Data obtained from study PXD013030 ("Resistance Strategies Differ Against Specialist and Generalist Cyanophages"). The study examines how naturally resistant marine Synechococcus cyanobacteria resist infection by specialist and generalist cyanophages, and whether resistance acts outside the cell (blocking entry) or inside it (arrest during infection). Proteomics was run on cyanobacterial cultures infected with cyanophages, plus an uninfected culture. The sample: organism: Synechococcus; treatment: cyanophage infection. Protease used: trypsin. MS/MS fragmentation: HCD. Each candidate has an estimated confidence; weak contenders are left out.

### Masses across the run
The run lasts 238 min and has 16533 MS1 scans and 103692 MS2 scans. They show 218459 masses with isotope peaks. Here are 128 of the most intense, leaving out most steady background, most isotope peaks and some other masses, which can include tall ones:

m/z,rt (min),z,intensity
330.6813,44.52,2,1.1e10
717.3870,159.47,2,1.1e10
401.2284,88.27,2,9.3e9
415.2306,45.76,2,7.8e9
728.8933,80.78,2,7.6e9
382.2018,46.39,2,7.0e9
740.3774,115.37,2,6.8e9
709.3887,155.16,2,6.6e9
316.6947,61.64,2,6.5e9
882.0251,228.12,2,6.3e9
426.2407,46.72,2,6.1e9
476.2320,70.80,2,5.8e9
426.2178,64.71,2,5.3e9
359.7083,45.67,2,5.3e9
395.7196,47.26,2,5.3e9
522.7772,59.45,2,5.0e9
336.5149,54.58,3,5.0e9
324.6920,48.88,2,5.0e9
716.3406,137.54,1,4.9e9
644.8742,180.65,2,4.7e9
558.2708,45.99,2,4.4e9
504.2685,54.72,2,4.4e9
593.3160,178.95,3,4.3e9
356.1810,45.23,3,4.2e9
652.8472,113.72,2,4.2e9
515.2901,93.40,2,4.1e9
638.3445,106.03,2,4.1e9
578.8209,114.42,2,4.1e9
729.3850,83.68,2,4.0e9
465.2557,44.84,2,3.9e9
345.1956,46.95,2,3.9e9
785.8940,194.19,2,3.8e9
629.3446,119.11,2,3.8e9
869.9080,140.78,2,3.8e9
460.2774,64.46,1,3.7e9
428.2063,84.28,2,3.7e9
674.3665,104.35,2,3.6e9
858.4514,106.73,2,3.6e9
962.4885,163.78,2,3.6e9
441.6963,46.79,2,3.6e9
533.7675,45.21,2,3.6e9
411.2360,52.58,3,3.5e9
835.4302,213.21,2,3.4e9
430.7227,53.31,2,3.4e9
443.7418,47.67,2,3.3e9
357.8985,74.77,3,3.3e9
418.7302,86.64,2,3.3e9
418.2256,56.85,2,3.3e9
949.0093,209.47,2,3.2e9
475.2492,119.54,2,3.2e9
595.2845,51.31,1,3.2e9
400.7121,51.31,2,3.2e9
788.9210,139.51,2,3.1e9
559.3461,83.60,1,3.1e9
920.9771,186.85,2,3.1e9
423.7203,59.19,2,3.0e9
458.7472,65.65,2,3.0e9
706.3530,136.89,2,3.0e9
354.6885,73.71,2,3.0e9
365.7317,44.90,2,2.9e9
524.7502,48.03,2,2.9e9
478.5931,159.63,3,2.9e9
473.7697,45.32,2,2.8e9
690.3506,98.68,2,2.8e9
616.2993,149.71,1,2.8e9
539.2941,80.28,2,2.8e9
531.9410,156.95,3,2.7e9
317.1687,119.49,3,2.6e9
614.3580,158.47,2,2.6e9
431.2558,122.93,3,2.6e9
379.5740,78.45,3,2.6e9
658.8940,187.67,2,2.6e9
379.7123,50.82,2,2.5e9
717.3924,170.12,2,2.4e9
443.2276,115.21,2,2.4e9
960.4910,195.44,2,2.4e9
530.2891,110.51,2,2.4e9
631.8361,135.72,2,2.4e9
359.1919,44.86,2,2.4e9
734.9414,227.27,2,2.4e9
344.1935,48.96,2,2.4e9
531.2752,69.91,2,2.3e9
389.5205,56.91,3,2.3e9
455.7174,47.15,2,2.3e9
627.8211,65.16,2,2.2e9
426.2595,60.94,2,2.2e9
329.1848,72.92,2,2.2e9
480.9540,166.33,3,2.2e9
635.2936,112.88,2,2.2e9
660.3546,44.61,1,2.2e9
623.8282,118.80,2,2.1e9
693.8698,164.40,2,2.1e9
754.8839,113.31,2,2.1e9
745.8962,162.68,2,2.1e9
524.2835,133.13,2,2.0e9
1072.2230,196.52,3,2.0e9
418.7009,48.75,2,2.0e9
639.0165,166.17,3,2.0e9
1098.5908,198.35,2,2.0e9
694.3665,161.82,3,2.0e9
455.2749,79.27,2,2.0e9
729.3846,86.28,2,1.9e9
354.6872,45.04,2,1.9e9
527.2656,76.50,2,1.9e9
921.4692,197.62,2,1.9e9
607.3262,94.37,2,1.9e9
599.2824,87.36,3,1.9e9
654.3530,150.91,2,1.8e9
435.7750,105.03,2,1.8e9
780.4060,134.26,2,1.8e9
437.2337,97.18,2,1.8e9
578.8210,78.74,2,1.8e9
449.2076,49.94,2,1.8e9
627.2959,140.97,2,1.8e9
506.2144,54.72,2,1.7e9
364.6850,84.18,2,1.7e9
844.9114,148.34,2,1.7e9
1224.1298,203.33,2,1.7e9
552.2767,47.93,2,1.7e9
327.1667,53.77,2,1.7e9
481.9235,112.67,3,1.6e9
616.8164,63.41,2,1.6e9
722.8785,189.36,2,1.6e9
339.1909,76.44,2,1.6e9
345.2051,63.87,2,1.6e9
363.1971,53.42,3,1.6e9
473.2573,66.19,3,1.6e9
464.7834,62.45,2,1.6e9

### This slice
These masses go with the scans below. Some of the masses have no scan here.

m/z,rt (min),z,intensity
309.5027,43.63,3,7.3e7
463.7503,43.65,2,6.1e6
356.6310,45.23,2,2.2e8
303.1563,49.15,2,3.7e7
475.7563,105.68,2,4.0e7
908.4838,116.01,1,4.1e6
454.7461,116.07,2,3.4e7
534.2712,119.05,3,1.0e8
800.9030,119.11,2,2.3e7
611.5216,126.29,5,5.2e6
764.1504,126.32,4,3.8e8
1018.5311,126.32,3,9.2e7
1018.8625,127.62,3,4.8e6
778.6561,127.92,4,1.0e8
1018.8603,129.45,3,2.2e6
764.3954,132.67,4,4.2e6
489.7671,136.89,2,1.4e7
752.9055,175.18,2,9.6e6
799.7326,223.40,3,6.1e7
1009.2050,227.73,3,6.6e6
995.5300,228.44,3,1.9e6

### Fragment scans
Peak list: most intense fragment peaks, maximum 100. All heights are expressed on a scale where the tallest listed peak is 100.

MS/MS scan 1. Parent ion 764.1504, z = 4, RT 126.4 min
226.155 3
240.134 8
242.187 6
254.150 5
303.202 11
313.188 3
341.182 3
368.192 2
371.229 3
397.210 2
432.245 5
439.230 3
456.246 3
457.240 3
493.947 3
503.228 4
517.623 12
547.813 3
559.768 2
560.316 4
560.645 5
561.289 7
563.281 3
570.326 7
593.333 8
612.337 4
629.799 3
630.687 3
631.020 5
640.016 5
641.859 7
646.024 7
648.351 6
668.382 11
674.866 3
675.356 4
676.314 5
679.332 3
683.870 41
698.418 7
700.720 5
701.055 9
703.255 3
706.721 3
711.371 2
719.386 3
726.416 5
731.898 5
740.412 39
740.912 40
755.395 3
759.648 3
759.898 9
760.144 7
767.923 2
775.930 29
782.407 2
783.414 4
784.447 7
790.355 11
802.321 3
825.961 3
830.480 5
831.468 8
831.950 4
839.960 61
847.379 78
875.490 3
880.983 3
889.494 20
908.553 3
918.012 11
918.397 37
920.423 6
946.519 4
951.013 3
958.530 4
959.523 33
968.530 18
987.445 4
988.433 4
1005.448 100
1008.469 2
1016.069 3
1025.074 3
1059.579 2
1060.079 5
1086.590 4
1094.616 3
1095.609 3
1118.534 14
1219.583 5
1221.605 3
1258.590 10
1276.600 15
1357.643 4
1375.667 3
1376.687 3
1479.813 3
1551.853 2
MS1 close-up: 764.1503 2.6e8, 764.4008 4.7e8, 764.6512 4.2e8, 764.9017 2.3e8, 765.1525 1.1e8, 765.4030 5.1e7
Peak annotations:
int(KP)	226.16
b2	242.19
y3	303.20
int(IAQ)	313.19
b3	371.23
int(PIAD)	397.21
y4	432.25
b13 3+	456.25
int(KEQA)	457.24
b14 3+	493.95
y10 2+	503.23
b15 3+	517.62
b10 2+	547.81
y11 2+	559.77
y5	561.29
b5	570.33
b17 3+	593.33
b18 3+	612.34
y13-H2O 2+	629.80
b19 3+	646.02
b12 2+	648.35
b13-H2O 2+	674.87
b13-NH3 2+	675.36
y6	676.31
y14-H2O 2+	679.33
b13 2+	683.87
b6	698.42
b14-NH3 2+	731.90
b14 2+	740.41
b14 2+ iso1	740.91
precursor-H2O 4+	759.65
precursor-NH3 4+	759.90
precursor-NH3 4+ iso1	760.14
b15 2+	775.93
y7	790.36
b16 2+	839.96
y8	847.38
b17-NH3 2+	880.98
b17 2+	889.49
b8	908.55
b18 2+	918.01
b19-H2O 2+	959.52
b19 2+	968.53
y10-H2O	987.45
y10	1005.45
b20-H2O 2+	1016.07
b20 2+	1025.07
b21-H2O 2+	1059.58
b21-NH3 2+	1060.08
b10	1094.62
y11	1118.53
y12	1219.58
y13-H2O	1258.59
y13	1276.60
y14	1375.67
b14	1479.81
Best match: IKEQAKPIADSNAIAQVGTISAGNDEEVGK
Certainty: 99%
Other contenders: none close

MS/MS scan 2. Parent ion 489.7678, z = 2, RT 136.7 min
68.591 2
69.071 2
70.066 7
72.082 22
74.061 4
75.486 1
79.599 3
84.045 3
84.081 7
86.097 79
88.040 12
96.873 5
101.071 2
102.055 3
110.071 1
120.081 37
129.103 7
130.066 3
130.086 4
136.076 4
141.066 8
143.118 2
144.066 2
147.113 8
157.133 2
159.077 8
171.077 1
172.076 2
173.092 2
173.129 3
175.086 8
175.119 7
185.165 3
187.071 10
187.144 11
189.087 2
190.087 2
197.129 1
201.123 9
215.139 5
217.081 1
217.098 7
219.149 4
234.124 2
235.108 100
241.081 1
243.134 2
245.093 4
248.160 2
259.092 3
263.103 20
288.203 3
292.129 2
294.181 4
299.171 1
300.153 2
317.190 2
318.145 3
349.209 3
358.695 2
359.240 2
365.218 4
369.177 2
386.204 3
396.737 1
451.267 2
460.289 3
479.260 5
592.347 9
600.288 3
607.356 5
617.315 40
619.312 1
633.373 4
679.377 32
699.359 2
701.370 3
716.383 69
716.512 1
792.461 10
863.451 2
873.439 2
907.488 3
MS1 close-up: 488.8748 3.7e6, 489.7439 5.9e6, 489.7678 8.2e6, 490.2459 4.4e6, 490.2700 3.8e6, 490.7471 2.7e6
Peak annotations:
Imm-K-NH3	84.08
Imm-L/I	86.10
Imm-D	88.04
Imm-F	120.08
y1-H2O	129.10
y1-NH3	130.09
y1	147.11
a2	159.08
b2	187.07
y2	294.18
int(LNA)	299.17
b3	300.15
y3	365.22
b4-H2O	369.18
int(SLNA)	386.20
y7 2+	396.74
y4	479.26
y5	592.35
y6	679.38
y7	792.46
y8	907.49
Best match: ADISLNAFK
Certainty: 99%
Other contenders: none close

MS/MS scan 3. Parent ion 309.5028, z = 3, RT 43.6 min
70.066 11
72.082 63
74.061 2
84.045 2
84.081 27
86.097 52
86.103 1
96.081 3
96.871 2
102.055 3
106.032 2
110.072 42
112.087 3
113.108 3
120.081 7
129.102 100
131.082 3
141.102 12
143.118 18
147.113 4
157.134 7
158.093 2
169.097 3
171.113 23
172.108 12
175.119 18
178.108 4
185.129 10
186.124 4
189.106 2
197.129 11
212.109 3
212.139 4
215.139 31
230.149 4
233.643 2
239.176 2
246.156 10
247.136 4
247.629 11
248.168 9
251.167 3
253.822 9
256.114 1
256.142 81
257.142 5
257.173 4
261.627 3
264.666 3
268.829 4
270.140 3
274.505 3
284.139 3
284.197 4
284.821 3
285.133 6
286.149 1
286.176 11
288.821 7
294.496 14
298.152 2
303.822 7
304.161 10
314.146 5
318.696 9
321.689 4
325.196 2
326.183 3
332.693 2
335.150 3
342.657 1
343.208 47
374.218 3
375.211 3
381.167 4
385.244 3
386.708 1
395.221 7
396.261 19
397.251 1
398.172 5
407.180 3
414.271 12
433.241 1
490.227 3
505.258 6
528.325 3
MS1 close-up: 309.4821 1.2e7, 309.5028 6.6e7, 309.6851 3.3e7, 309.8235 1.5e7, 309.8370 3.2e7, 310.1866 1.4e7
Peak annotations:
Imm-P	70.07
Imm-H	110.07
Imm-R-NH3	112.09
Imm-F	120.08
y1-NH3	158.09
y3 2+	172.11
y1	175.12
y2	246.16
a2	257.14
y4 2+	264.67
b4-NH3 2+	284.14
b2	285.13
y5 2+	321.69
y3-H2O	325.20
y3-NH3	326.18
y3	343.21
b3-H2O	381.17
y6-NH3 2+	386.71
y6 2+	395.22
y4	528.33
Best match: HFNK[Carbamidomethyl]PAR
Certainty: 90%
Other contenders: none close

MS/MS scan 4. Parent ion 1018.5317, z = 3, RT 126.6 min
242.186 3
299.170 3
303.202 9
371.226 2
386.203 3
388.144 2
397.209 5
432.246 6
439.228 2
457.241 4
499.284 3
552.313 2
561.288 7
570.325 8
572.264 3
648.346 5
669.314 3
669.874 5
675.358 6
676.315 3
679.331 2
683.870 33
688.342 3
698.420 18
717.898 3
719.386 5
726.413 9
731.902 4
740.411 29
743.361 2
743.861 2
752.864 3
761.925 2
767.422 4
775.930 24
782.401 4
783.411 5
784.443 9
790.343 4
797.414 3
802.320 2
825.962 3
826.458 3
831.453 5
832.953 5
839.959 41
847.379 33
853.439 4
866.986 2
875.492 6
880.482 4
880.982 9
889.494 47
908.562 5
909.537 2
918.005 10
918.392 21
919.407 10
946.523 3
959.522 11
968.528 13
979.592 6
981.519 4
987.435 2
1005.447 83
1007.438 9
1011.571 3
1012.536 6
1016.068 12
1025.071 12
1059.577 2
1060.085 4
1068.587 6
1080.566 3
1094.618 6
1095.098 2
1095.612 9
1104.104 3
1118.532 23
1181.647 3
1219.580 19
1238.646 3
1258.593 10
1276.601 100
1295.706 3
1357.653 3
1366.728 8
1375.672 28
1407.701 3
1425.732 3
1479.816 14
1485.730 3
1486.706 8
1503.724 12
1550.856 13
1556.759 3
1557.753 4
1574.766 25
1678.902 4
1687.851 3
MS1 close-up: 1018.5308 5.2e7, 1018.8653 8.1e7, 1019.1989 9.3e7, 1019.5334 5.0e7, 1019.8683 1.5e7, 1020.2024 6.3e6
The same neutral mass as scan 1, in a different charge state and at about the same time. Shared peaks include scan 1's y5, y6, y8, y10, y11, y12, y13 and y14.
Peak annotations:
b2	242.19
int(NAI)	299.17
y3	303.20
b3	371.23
int(KEQ)	386.20
int(ADSN)	388.14
int(PIAD)	397.21
y4	432.25
int(KEQA)	457.24
b4	499.28
b5-H2O	552.31
y5	561.29
b5	570.33
b12 2+	648.35
b13-NH3 2+	675.36
y6	676.32
y14-H2O 2+	679.33
b13 2+	683.87
y14 2+	688.34
b6	698.42
b14-NH3 2+	731.90
b14 2+	740.41
y15-H2O 2+	743.36
y15-NH3 2+	743.86
b15-NH3 2+	767.42
b15 2+	775.93
b16-NH3 2+	831.45
b16 2+	839.96
y8	847.38
b17-H2O 2+	880.48
b17-NH3 2+	880.98
b17 2+	889.49
b8	908.56
b18 2+	918.01
b19-H2O 2+	959.52
b19 2+	968.53
b9	979.59
y10-H2O	987.44
y10	1005.45
b20-H2O 2+	1016.07
b20 2+	1025.07
b21-H2O 2+	1059.58
b21-H2O 2+ iso1	1060.09
b21 2+	1068.59
b10	1094.62
b22-H2O 2+	1095.10
b22 2+	1104.10
y11	1118.53
b11	1181.65
y12	1219.58
b25-NH3 2+	1238.65
y13-H2O	1258.59
y13	1276.60
b12	1295.71
y14-H2O	1357.65
b13	1366.73
y14	1375.67
b28 2+	1425.73
b14	1479.82
y15-H2O	1485.73
y15-NH3	1486.71
y15	1503.72
b15	1550.86
y16-H2O	1556.76
y16-H2O iso1	1557.75
y16	1574.77
b16	1678.90
y17	1687.85
Best match: IKEQAKPIADSNAIAQVGTISAGNDEEVGK
Certainty: 99%
Other contenders: none close

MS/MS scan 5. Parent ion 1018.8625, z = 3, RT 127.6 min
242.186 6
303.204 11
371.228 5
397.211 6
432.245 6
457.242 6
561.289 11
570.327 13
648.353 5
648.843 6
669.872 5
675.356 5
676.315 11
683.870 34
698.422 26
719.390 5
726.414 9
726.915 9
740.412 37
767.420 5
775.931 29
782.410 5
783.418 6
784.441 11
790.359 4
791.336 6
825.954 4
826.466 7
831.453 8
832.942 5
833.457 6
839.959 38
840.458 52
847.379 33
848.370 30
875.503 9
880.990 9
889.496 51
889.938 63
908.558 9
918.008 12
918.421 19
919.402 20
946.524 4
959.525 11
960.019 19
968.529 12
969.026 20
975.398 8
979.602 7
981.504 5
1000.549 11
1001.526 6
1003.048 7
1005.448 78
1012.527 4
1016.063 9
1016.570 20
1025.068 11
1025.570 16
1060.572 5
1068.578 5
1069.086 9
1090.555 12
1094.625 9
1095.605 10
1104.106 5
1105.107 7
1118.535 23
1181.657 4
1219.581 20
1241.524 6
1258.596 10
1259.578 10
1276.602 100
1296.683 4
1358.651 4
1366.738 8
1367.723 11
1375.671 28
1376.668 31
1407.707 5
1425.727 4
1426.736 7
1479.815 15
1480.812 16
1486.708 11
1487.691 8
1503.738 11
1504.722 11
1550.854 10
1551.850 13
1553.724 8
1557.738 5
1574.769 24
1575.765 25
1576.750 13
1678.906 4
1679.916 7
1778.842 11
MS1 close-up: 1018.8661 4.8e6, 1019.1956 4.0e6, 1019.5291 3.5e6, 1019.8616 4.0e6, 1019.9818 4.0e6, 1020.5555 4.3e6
Peak annotations:
b2	242.19
y3	303.20
b3	371.23
int(PIAD)	397.21
y4	432.25
int(KEQA)	457.24
y5	561.29
b5	570.33
b12 2+	648.35
b13-NH3 2+	675.36
y6	676.32
b13 2+	683.87
b6	698.42
b14 2+	740.41
b15-NH3 2+	767.42
b15 2+	775.93
y7	790.36
b16-NH3 2+	831.45
b16 2+	839.96
b16 2+ iso1	840.46
y8	847.38
b17-NH3 2+	880.99
b17 2+	889.50
b8	908.56
b18 2+	918.01
y9	918.42
b19-H2O 2+	959.53
b19-NH3 2+	960.02
b19 2+	968.53
b19 2+ iso1	969.03
b9	979.60
y10	1005.45
precursor-H2O 3+	1012.53
b20-H2O 2+	1016.06
b20-H2O 2+ iso1	1016.57
b20 2+	1025.07
b20 2+ iso1	1025.57
b21 2+	1068.58
b21 2+ iso1	1069.09
b10	1094.63
b22 2+	1104.11
y11	1118.54
b11	1181.66
y12	1219.58
y13-H2O	1258.60
y13-NH3	1259.58
y13	1276.60
y14-NH3	1358.65
b13	1366.74
y14	1375.67
y14 iso1	1376.67
b28 2+	1425.73
b14	1479.82
b14 iso1	1480.81
y15-NH3	1486.71
y15	1503.74
b15	1550.85
b15 iso1	1551.85
y16-NH3	1557.74
y16	1574.77
y16 iso1	1575.77
b16	1678.91
b16 iso1	1679.92
Best match: IKEQAKPIADSNAIAQVGTISAGNDEEVGK isolated at M+1
Certainty: 90%
Other contenders: none close

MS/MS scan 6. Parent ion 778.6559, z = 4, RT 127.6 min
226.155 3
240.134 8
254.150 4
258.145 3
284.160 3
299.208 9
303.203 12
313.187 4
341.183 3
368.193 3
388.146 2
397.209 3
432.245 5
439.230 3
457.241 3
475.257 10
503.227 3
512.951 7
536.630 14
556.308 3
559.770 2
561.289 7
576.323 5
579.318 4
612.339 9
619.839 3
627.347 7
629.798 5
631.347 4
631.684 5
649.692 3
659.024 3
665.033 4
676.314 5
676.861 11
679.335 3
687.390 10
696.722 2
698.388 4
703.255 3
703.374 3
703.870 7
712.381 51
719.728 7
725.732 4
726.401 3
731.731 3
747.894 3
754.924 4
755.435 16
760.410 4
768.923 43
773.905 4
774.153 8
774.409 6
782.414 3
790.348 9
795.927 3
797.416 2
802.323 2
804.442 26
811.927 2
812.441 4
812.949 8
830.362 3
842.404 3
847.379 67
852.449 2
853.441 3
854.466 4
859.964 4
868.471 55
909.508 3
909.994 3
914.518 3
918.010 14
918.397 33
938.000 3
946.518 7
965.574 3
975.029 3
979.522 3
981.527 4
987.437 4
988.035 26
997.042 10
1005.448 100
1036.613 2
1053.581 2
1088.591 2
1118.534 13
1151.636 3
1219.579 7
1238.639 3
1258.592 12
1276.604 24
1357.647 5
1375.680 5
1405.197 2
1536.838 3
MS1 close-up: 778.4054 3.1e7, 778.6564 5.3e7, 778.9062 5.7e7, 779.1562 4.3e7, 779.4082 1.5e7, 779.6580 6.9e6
Peak annotations:
int(VGT-H2O)	240.13
int(VGT)	258.15
y3	303.20
int(IAQ)	313.19
int(ADSN)	388.15
int(PIAD)	397.21
y4	432.25
int(EQAK)	457.24
y10 2+	503.23
y11 2+	559.77
y5	561.29
y13-H2O 2+	629.80
y6	676.31
y14-H2O 2+	679.34
b13-H2O 2+	703.87
b14-H2O 2+	760.41
precursor-H2O 4+	774.15
precursor-H2O 4+ iso1	774.41
b15-H2O 2+	795.93
y8	847.38
b16-H2O 2+	859.96
b18-H2O 2+	938.00
y10-H2O	987.44
y10	1005.45
b21-H2O 2+	1088.59
y11	1118.53
y12	1219.58
y13-H2O	1258.59
y13	1276.60
y14	1375.68
b27 2+	1405.20
Best match: IK[Carboxymethyl]EQAKPIADSNAIAQVGTISAGNDEEVGK
Certainty: 20%
Other contenders: IKEQAK[Carboxymethyl]PIADSNAIAQVGTISAGNDEEVGK (prob. 15%); none of these (prob. 65%)
Same sequence; the site is what is uncertain.

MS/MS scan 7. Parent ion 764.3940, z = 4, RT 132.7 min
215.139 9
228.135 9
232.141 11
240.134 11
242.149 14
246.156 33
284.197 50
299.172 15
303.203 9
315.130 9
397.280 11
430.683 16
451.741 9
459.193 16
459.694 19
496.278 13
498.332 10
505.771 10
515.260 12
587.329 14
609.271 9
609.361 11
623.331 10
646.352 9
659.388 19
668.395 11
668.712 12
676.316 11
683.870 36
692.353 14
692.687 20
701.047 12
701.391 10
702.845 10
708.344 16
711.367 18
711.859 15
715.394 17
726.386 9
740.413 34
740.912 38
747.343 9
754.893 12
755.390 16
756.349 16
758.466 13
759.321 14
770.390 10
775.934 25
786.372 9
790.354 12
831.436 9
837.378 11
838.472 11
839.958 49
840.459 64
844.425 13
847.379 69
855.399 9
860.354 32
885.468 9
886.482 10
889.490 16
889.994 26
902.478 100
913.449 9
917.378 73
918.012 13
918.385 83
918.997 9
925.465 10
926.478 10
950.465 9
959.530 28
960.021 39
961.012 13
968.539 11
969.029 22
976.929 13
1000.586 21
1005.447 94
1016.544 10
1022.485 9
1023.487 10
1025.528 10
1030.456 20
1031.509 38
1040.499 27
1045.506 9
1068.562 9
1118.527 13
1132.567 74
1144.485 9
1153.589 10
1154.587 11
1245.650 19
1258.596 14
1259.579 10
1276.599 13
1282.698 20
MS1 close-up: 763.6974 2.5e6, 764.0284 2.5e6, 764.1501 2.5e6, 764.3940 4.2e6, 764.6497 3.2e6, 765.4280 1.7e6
Peak annotations:
int(NAI)	299.17
y3	303.20
y6	676.32
b13 2+	683.87
b14 2+	740.41
b14 2+ iso1	740.91
b15 2+	775.93
y7	790.35
b16-NH3 2+	831.44
b16 2+	839.96
b16 2+ iso1	840.46
y17 2+	844.43
y8	847.38
b17 2+	889.49
b17 2+ iso1	889.99
b18 2+	918.01
b19-H2O 2+	959.53
b19-NH3 2+	960.02
b19 2+	968.54
y10	1005.45
b20-NH3 2+	1016.54
y11	1118.53
y13-H2O	1258.60
y13-NH3	1259.58
y13	1276.60
Best match: IKEQAKPIADSNAIAQVGTISAGNDEEVGK isolated at M+1
Certainty: 80%
Other contenders: IKEQAKPIADSNAIAQ[Deamidated]VGTISAGNDEEVGK (prob. 10%)
The 1 Da shift has two readings: isotope or deamidation.

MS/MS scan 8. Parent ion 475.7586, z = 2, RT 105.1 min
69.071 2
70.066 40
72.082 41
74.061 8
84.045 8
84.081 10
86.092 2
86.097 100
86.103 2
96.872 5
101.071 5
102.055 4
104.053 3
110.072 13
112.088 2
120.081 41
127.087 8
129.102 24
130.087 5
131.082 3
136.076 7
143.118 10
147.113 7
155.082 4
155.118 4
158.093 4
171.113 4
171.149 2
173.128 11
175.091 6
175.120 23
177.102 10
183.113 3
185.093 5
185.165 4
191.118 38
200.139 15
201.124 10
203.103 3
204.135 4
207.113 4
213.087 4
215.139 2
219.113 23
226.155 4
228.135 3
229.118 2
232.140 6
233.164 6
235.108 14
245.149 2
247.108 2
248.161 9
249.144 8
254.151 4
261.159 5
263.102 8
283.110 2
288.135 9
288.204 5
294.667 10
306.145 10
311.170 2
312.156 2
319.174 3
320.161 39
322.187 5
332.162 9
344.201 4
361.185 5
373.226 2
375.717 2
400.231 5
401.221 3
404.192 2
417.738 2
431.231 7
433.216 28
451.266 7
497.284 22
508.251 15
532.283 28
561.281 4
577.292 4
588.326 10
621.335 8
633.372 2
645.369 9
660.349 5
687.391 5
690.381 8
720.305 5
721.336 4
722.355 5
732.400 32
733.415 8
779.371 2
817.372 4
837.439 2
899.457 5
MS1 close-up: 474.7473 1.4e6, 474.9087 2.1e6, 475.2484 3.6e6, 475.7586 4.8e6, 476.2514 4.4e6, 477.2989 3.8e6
Peak annotations:
Imm-V	72.08
Imm-L/I	86.10
Imm-R-NH3	112.09
Imm-F	120.08
y1-NH3	158.09
int(SL-CO)	173.13
y1	175.12
int(SL-H2O)	183.11
a2	191.12
int(SL)	201.12
int(FS-CO)	207.11
b2	219.11
int(FS)	235.11
b3-H2O	288.14
b3	306.15
b4-H2O	401.22
y8-H2O 2+	431.23
y4	433.22
y5	532.28
y6	645.37
y7	732.40
Best match: AFSLVGNSR
Certainty: 98%
Other contenders: none close

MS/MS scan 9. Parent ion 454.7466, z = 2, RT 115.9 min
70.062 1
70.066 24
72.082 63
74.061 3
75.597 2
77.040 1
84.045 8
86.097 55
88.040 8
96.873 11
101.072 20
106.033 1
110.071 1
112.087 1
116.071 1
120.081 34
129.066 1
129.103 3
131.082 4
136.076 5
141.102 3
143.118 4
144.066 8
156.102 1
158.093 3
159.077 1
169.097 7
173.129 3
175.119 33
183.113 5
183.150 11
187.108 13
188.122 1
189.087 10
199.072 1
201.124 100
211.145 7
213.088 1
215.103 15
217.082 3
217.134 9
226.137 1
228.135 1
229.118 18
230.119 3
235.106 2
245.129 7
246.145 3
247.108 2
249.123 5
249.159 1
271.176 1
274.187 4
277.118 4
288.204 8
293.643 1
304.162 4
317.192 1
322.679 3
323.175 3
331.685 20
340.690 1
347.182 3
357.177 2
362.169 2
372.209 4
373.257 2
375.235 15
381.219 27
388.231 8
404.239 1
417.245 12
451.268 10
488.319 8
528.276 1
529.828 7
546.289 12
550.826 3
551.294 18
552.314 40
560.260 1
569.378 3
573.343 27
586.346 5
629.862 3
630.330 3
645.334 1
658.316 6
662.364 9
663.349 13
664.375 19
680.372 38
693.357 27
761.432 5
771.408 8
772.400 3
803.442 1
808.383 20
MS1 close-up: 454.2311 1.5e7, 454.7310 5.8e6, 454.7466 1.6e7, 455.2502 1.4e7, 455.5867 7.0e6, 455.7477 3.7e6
Peak annotations:
Imm-T	74.06
Imm-Q-NH3	84.05
Imm-L/I	86.10
a1	88.04
Imm-Q	101.07
Imm-R-NH3	112.09
Imm-Y	136.08
y1-NH3	158.09
y1	175.12
a2	201.12
b2	229.12
y2-NH3	271.18
y2	288.20
y5-H2O 2+	331.69
y5 2+	340.69
b3	357.18
y6-H2O 2+	388.23
y3	451.27
y4	552.31
y5-H2O	662.36
y5-NH3	663.35
y5	680.37
Best match: DLQTYIR
Certainty: 99%
Other contenders: none close
Likely co-fragmented peptide: VDFELER [z=2] - b2 215.10, y2 304.16, b3 362.17, y3 417.25, y4 546.29, y5 693.36, y6 808.38

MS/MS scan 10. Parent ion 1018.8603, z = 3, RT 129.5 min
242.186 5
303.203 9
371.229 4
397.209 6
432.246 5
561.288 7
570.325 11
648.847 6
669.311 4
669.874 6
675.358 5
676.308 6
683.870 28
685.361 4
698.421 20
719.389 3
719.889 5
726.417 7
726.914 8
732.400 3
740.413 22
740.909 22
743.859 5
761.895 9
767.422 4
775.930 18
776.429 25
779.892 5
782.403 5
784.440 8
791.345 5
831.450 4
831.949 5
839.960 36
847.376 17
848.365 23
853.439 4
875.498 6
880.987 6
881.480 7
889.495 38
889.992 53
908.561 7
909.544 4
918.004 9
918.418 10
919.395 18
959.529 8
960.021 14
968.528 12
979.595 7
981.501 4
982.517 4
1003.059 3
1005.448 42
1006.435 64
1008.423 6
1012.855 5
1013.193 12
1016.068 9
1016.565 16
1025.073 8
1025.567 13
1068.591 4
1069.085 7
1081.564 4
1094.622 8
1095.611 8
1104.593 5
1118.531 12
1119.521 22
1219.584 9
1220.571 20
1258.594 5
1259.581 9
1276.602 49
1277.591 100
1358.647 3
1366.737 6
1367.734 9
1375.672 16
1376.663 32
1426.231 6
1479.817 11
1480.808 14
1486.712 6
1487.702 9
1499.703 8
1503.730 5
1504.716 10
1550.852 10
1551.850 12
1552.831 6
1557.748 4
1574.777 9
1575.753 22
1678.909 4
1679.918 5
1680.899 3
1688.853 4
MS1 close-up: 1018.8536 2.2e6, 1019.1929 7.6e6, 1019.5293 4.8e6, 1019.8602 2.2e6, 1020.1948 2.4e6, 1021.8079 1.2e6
Against scan 4, this peptide measures about 0.99 Da heavier. The peaks in common include that scan's b18 2+, b19 2+, b20 2+, b21 2+, y3, y4, y5 and y6. Shifted by that mass, divided by the ion's charge: that scan's b28 2+ to 1426.23, y8 to 848.37, y10 to 1006.44, y11 to 1119.52, y12 to 1220.57.
Peak annotations:
b2	242.19
y3	303.20
b3	371.23
int(PIAD)	397.21
y4	432.25
y5	561.29
b5	570.33
b13-NH3 2+	675.36
y6	676.31
b13 2+	683.87
b6	698.42
b14 2+	740.41
b14 2+ iso1	740.91
y15-H2O 2+	743.86
b15-NH3 2+	767.42
b15 2+	775.93
b15 2+ iso1	776.43
y7	791.35
b16-NH3 2+	831.45
b16-NH3 2+ iso1	831.95
b16 2+	839.96
y8	848.37
b17-NH3 2+	880.99
b17 2+	889.50
b17 2+ iso1	889.99
b8	908.56
b18 2+	918.00
y9	919.40
b19-H2O 2+	959.53
b19-NH3 2+	960.02
b19 2+	968.53
b9	979.60
y10	1006.44
precursor-H2O 3+	1012.86
precursor-NH3 3+	1013.19
b20-H2O 2+	1016.07
b20-NH3 2+	1016.57
b20 2+	1025.07
b20 2+ iso1	1025.57
b21 2+	1068.59
b21 2+ iso1	1069.09
b10	1094.62
y11	1119.52
y12	1220.57
y13-H2O	1259.58
y13	1277.59
y14-H2O	1358.65
b13	1366.74
b13 iso1	1367.73
y14	1376.66
b28 2+	1426.23
b14	1479.82
b14 iso1	1480.81
y15-H2O	1486.71
y15-NH3	1487.70
y15	1504.72
b15	1550.85
b15 iso1	1551.85
y16-H2O	1557.75
y16	1575.75
b16	1678.91
b16 iso1	1679.92
y17	1688.85
Best match: IKEQAKPIADSNAIAQVGTISAGN[Deamidated]DEEVGK
Certainty: 95%
Other contenders: none close

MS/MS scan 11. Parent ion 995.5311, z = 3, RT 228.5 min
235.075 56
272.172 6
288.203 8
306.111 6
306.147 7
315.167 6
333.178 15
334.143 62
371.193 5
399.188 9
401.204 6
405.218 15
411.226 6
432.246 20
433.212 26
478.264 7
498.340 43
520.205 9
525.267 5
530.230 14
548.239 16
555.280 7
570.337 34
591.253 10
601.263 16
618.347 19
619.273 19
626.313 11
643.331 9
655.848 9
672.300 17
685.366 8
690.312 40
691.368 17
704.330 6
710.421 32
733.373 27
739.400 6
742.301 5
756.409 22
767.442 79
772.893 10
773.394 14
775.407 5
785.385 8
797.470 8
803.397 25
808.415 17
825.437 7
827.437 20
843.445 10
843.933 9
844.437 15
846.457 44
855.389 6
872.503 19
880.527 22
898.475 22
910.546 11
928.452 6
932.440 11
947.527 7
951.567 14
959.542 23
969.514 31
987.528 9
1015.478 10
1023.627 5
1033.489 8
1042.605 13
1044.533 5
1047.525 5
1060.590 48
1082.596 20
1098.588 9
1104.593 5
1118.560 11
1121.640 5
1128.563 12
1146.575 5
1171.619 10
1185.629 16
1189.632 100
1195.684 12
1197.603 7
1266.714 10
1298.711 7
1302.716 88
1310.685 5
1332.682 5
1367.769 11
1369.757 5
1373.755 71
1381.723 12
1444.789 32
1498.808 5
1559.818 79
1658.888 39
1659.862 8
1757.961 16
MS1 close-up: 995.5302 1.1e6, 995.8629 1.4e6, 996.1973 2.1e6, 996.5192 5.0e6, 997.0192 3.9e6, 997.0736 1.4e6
Peak annotations:
y2	288.20
b4	401.20
y4	498.34
b6	643.33
y6	710.42
b7	756.41
y7	767.44
b8-H2O	825.44
b8	843.45
y8	880.53
y9	951.57
y10	1098.59
y11-CH4SO	1121.64
y22 2+	1171.62
y11	1185.63
b11	1197.60
y12	1298.71
b12	1310.69
y13	1369.76
b13	1381.72
Best match: IGTELELSPEQLAYAALSM[Oxidation]AIGPDPLLR
Certainty: 99%
Other contenders: none close

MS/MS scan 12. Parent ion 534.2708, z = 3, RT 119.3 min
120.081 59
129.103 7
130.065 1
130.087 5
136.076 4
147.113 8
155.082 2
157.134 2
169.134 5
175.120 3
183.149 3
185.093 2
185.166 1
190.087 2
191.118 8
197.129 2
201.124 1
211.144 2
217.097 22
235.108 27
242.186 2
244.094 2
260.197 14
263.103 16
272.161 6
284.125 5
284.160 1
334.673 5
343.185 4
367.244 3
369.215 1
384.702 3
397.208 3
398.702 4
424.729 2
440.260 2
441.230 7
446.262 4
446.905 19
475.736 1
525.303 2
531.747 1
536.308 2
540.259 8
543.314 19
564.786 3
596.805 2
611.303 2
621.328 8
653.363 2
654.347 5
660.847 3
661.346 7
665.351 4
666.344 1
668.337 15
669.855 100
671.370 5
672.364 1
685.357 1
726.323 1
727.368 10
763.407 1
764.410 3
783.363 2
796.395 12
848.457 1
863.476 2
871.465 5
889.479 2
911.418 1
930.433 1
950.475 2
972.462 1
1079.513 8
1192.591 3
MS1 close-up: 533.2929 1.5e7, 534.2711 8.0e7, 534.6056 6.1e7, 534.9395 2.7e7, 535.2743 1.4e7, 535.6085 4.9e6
Peak annotations:
Imm-F	120.08
y1-H2O	129.10
y1-NH3	130.09
y1	147.11
int(PG)	155.08
int(PL-CO)	183.15
int(PL)	211.14
a2	235.11
y2-H2O	242.19
int(DQ)	244.09
y2	260.20
b2	263.10
y5 2+	272.16
int(PGE)	284.13
int(PLR)	367.24
y7-H2O 2+	384.70
int(PGEL)	397.21
y4	446.26
y12 3+	446.91
y5-H2O	525.30
y5	543.31
y10 2+	564.79
y11 2+	621.33
y6-H2O	653.36
y6-NH3	654.35
y12-H2O 2+	660.85
y12-NH3 2+	661.35
int(PLREGD)	668.34
y12 2+	669.86
y6	671.37
y13 2+	727.37
b8	930.43
y9	972.46
Best match: FDPLREGDQPGELK
Certainty: 99%
Other contenders: none close

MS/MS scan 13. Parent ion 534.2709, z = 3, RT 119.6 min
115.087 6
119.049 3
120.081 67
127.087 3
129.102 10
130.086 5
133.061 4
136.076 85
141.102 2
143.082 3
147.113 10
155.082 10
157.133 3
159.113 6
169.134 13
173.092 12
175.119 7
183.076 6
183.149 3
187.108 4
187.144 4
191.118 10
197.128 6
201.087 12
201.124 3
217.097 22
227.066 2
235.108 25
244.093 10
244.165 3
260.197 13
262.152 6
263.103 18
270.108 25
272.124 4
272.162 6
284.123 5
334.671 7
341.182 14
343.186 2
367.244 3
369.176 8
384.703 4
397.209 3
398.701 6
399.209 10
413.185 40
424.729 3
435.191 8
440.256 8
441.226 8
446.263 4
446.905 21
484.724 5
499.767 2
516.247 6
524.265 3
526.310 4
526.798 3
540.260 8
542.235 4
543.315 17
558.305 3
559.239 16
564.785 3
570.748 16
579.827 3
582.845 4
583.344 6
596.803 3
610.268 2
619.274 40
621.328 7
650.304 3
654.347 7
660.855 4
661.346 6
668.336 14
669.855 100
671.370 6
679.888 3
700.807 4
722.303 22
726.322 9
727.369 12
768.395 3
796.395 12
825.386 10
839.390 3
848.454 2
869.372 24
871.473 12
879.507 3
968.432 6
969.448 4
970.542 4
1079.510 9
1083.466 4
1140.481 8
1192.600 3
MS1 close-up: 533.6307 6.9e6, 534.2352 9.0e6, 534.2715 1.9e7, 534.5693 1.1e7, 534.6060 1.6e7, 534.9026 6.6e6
The same precursor as scan 12 and at about the same time. Shared peaks include that scan's y5, y5 2+, y6, y10 2+, y11 2+, y12 2+, y12 3+ and y13 2+.
Peak annotations:
Imm-F	120.08
y1-H2O	129.10
y1-NH3	130.09
y1	147.11
a2	235.11
y2	260.20
b2	263.10
y5 2+	272.16
int(PGE)	284.12
int(PLR)	367.24
int(PGEL)	397.21
y4	446.26
y12 3+	446.91
y5	543.32
y10 2+	564.79
y11 2+	621.33
y6-NH3	654.35
y12-H2O 2+	660.86
y12-NH3 2+	661.35
int(PLREGD)	668.34
y12 2+	669.86
y6	671.37
y13 2+	727.37
y7-H2O	768.40
Best match: FDPLREGDQPGELK
Certainty: 99%
Other contenders: none close
Likely co-fragmented peptide: EAYPGDVFYC[Carbamidomethyl]HSR [z=3] - y1 175.12, b2 201.09, y2 262.15, y3 399.21, y4 559.24, y5 722.30, y6 869.37, y8 1083.47

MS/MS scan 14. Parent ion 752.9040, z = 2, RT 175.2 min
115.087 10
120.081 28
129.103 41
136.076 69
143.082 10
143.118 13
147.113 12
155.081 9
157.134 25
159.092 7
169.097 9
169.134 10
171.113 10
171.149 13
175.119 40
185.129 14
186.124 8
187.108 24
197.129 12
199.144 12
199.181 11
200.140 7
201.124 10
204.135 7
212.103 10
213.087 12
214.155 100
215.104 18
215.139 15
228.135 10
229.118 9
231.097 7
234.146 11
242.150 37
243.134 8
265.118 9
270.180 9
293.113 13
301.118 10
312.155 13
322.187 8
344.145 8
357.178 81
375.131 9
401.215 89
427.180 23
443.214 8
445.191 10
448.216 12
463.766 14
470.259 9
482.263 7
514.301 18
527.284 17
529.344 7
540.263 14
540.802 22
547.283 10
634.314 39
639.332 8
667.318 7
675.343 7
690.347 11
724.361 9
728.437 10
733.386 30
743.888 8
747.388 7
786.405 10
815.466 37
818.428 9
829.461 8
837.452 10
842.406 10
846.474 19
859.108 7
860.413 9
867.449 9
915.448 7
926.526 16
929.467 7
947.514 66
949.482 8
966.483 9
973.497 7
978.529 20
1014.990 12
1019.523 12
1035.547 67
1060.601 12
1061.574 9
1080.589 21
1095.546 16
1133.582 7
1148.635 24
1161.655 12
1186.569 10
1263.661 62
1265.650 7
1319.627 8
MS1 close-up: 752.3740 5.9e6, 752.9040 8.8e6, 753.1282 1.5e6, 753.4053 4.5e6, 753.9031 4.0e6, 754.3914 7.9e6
Peak annotations:
Imm-Y	136.08
int(LG-CO)	143.12
int(LG)	171.11
y1	175.12
int(TL-H2O)	197.13
int(LD-CO)	201.12
a2	214.16
int(TL)	215.14
int(LD)	229.12
b2	242.15
b3	357.18
y3	401.22
b4	470.26
y4	514.30
b5	527.28
b6	690.35
y6	728.44
y7	815.47
b8-H2O	860.41
b9-H2O	973.50
y8	978.53
y9	1035.55
y10	1148.64
y11	1263.66
Best match: [Carbamidomethyl]-ALDLGYSTLIPER
Certainty: 65%
Other contenders: none of these (prob. 35%)

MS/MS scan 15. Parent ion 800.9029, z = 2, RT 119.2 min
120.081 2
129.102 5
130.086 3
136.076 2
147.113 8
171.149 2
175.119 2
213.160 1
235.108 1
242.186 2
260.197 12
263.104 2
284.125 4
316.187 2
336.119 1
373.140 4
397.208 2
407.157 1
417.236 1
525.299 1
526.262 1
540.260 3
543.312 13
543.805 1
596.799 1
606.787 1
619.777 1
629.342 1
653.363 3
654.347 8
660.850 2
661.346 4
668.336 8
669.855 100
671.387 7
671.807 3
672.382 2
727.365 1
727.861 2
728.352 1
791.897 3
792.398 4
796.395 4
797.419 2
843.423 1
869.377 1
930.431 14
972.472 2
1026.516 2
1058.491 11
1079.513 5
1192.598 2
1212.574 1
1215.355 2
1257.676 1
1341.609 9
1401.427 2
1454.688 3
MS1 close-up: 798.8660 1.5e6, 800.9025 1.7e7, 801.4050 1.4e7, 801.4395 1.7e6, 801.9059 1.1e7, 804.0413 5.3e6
The same neutral mass as scan 13, in a different charge state and at about the same time. Recurring here: that scan's b2, y1, y2, y5, y12 2+ and y13 2+.
Peak annotations:
Imm-F	120.08
y1-H2O	129.10
y1-NH3	130.09
y1	147.11
a2	235.11
y2-H2O	242.19
y2	260.20
b2	263.10
int(PGE)	284.13
int(PGEL)	397.21
y5-H2O	525.30
y5	543.31
b11 2+	606.79
b5	629.34
y6-H2O	653.36
y6-NH3	654.35
y12-H2O 2+	660.85
y12-NH3 2+	661.35
int(PLREGD)	668.34
y12 2+	669.86
y13 2+	727.37
y13 2+ iso1	727.86
precursor-H2O 2+	791.90
precursor-NH3 2+	792.40
y8	843.42
b8	930.43
y9	972.47
b9	1058.49
b11	1212.57
b12	1341.61
b13	1454.69
Best match: FDPLREGDQPGELK
Certainty: 99%
Other contenders: none close

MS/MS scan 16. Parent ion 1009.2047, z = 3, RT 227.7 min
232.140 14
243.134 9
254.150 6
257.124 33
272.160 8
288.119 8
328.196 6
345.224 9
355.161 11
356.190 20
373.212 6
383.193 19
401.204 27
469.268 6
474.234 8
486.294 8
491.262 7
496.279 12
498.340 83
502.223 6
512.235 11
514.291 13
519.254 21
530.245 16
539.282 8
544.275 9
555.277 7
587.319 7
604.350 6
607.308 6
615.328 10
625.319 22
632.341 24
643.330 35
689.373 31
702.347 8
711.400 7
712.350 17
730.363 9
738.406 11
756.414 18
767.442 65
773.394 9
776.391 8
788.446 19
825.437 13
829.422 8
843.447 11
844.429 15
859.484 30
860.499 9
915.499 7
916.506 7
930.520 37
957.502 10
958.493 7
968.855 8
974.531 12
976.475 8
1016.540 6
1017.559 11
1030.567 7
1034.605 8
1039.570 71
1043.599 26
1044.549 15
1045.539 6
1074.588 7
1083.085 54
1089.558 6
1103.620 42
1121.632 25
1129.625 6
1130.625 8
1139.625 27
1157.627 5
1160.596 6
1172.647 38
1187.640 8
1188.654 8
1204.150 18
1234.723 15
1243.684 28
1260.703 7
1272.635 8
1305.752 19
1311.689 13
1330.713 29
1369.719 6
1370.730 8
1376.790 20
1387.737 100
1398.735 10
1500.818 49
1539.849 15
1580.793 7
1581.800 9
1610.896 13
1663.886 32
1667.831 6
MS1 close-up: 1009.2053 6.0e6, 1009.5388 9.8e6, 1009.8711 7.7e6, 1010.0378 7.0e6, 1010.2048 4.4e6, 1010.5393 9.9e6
Peak annotations:
b3-H2O	254.15
b3	272.16
int(GTE)	288.12
int(PEQ)	355.16
b4-H2O	383.19
b4	401.20
a5	486.29
b5-H2O	496.28
y4	498.34
b5	514.29
int(PEQLA)	539.28
b6-H2O	625.32
b6	643.33
int(PEQLAY)	702.35
b7-H2O	738.41
b7	756.41
y7	767.44
b8-H2O	825.44
b8	843.45
y20-H2O 2+	1083.09
y10	1139.63
Best match: IGTELELSPEQLAYAALSM[Carbamidomethyl]AIGPDPLLR
Certainty: 30%
Other contenders: IGTELELSPEQLAYAALSMAIGPD[Carbamidomethyl]PLLR (prob. 5%); none of these (prob. 65%)
Same sequence; the site is what is uncertain.

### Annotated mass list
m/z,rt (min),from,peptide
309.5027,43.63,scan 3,HFNK[Carbamidomethyl]PAR
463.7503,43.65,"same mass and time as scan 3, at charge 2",HFNK[Carbamidomethyl]PAR
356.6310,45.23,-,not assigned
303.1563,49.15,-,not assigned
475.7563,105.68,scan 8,AFSLVGNSR
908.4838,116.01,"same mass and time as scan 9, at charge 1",DLQTYIR
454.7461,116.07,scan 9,DLQTYIR
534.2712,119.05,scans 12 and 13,FDPLREGDQPGELK
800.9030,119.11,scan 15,FDPLREGDQPGELK
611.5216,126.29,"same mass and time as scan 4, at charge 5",IKEQAKPIADSNAIAQVGTISAGNDEEVGK
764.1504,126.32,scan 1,IKEQAKPIADSNAIAQVGTISAGNDEEVGK
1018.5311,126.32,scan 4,IKEQAKPIADSNAIAQVGTISAGNDEEVGK
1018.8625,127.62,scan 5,IKEQAKPIADSNAIAQVGTISAGNDEEVGK isolated at M+1
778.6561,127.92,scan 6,IK[Carboxymethyl]EQAKPIADSNAIAQVGTISAGNDEEVGK (only a guess)
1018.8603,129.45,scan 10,IKEQAKPIADSNAIAQVGTISAGN[Deamidated]DEEVGK
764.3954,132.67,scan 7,IKEQAKPIADSNAIAQVGTISAGNDEEVGK isolated at M+1 (uncertain)
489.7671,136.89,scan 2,ADISLNAFK
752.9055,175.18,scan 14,[Carbamidomethyl]-ALDLGYSTLIPER (uncertain)
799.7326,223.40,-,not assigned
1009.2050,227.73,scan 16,IGTELELSPEQLAYAALSM[Carbamidomethyl]AIGPDPLLR (only a guess)
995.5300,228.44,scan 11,IGTELELSPEQLAYAALSM[Oxidation]AIGPDPLLR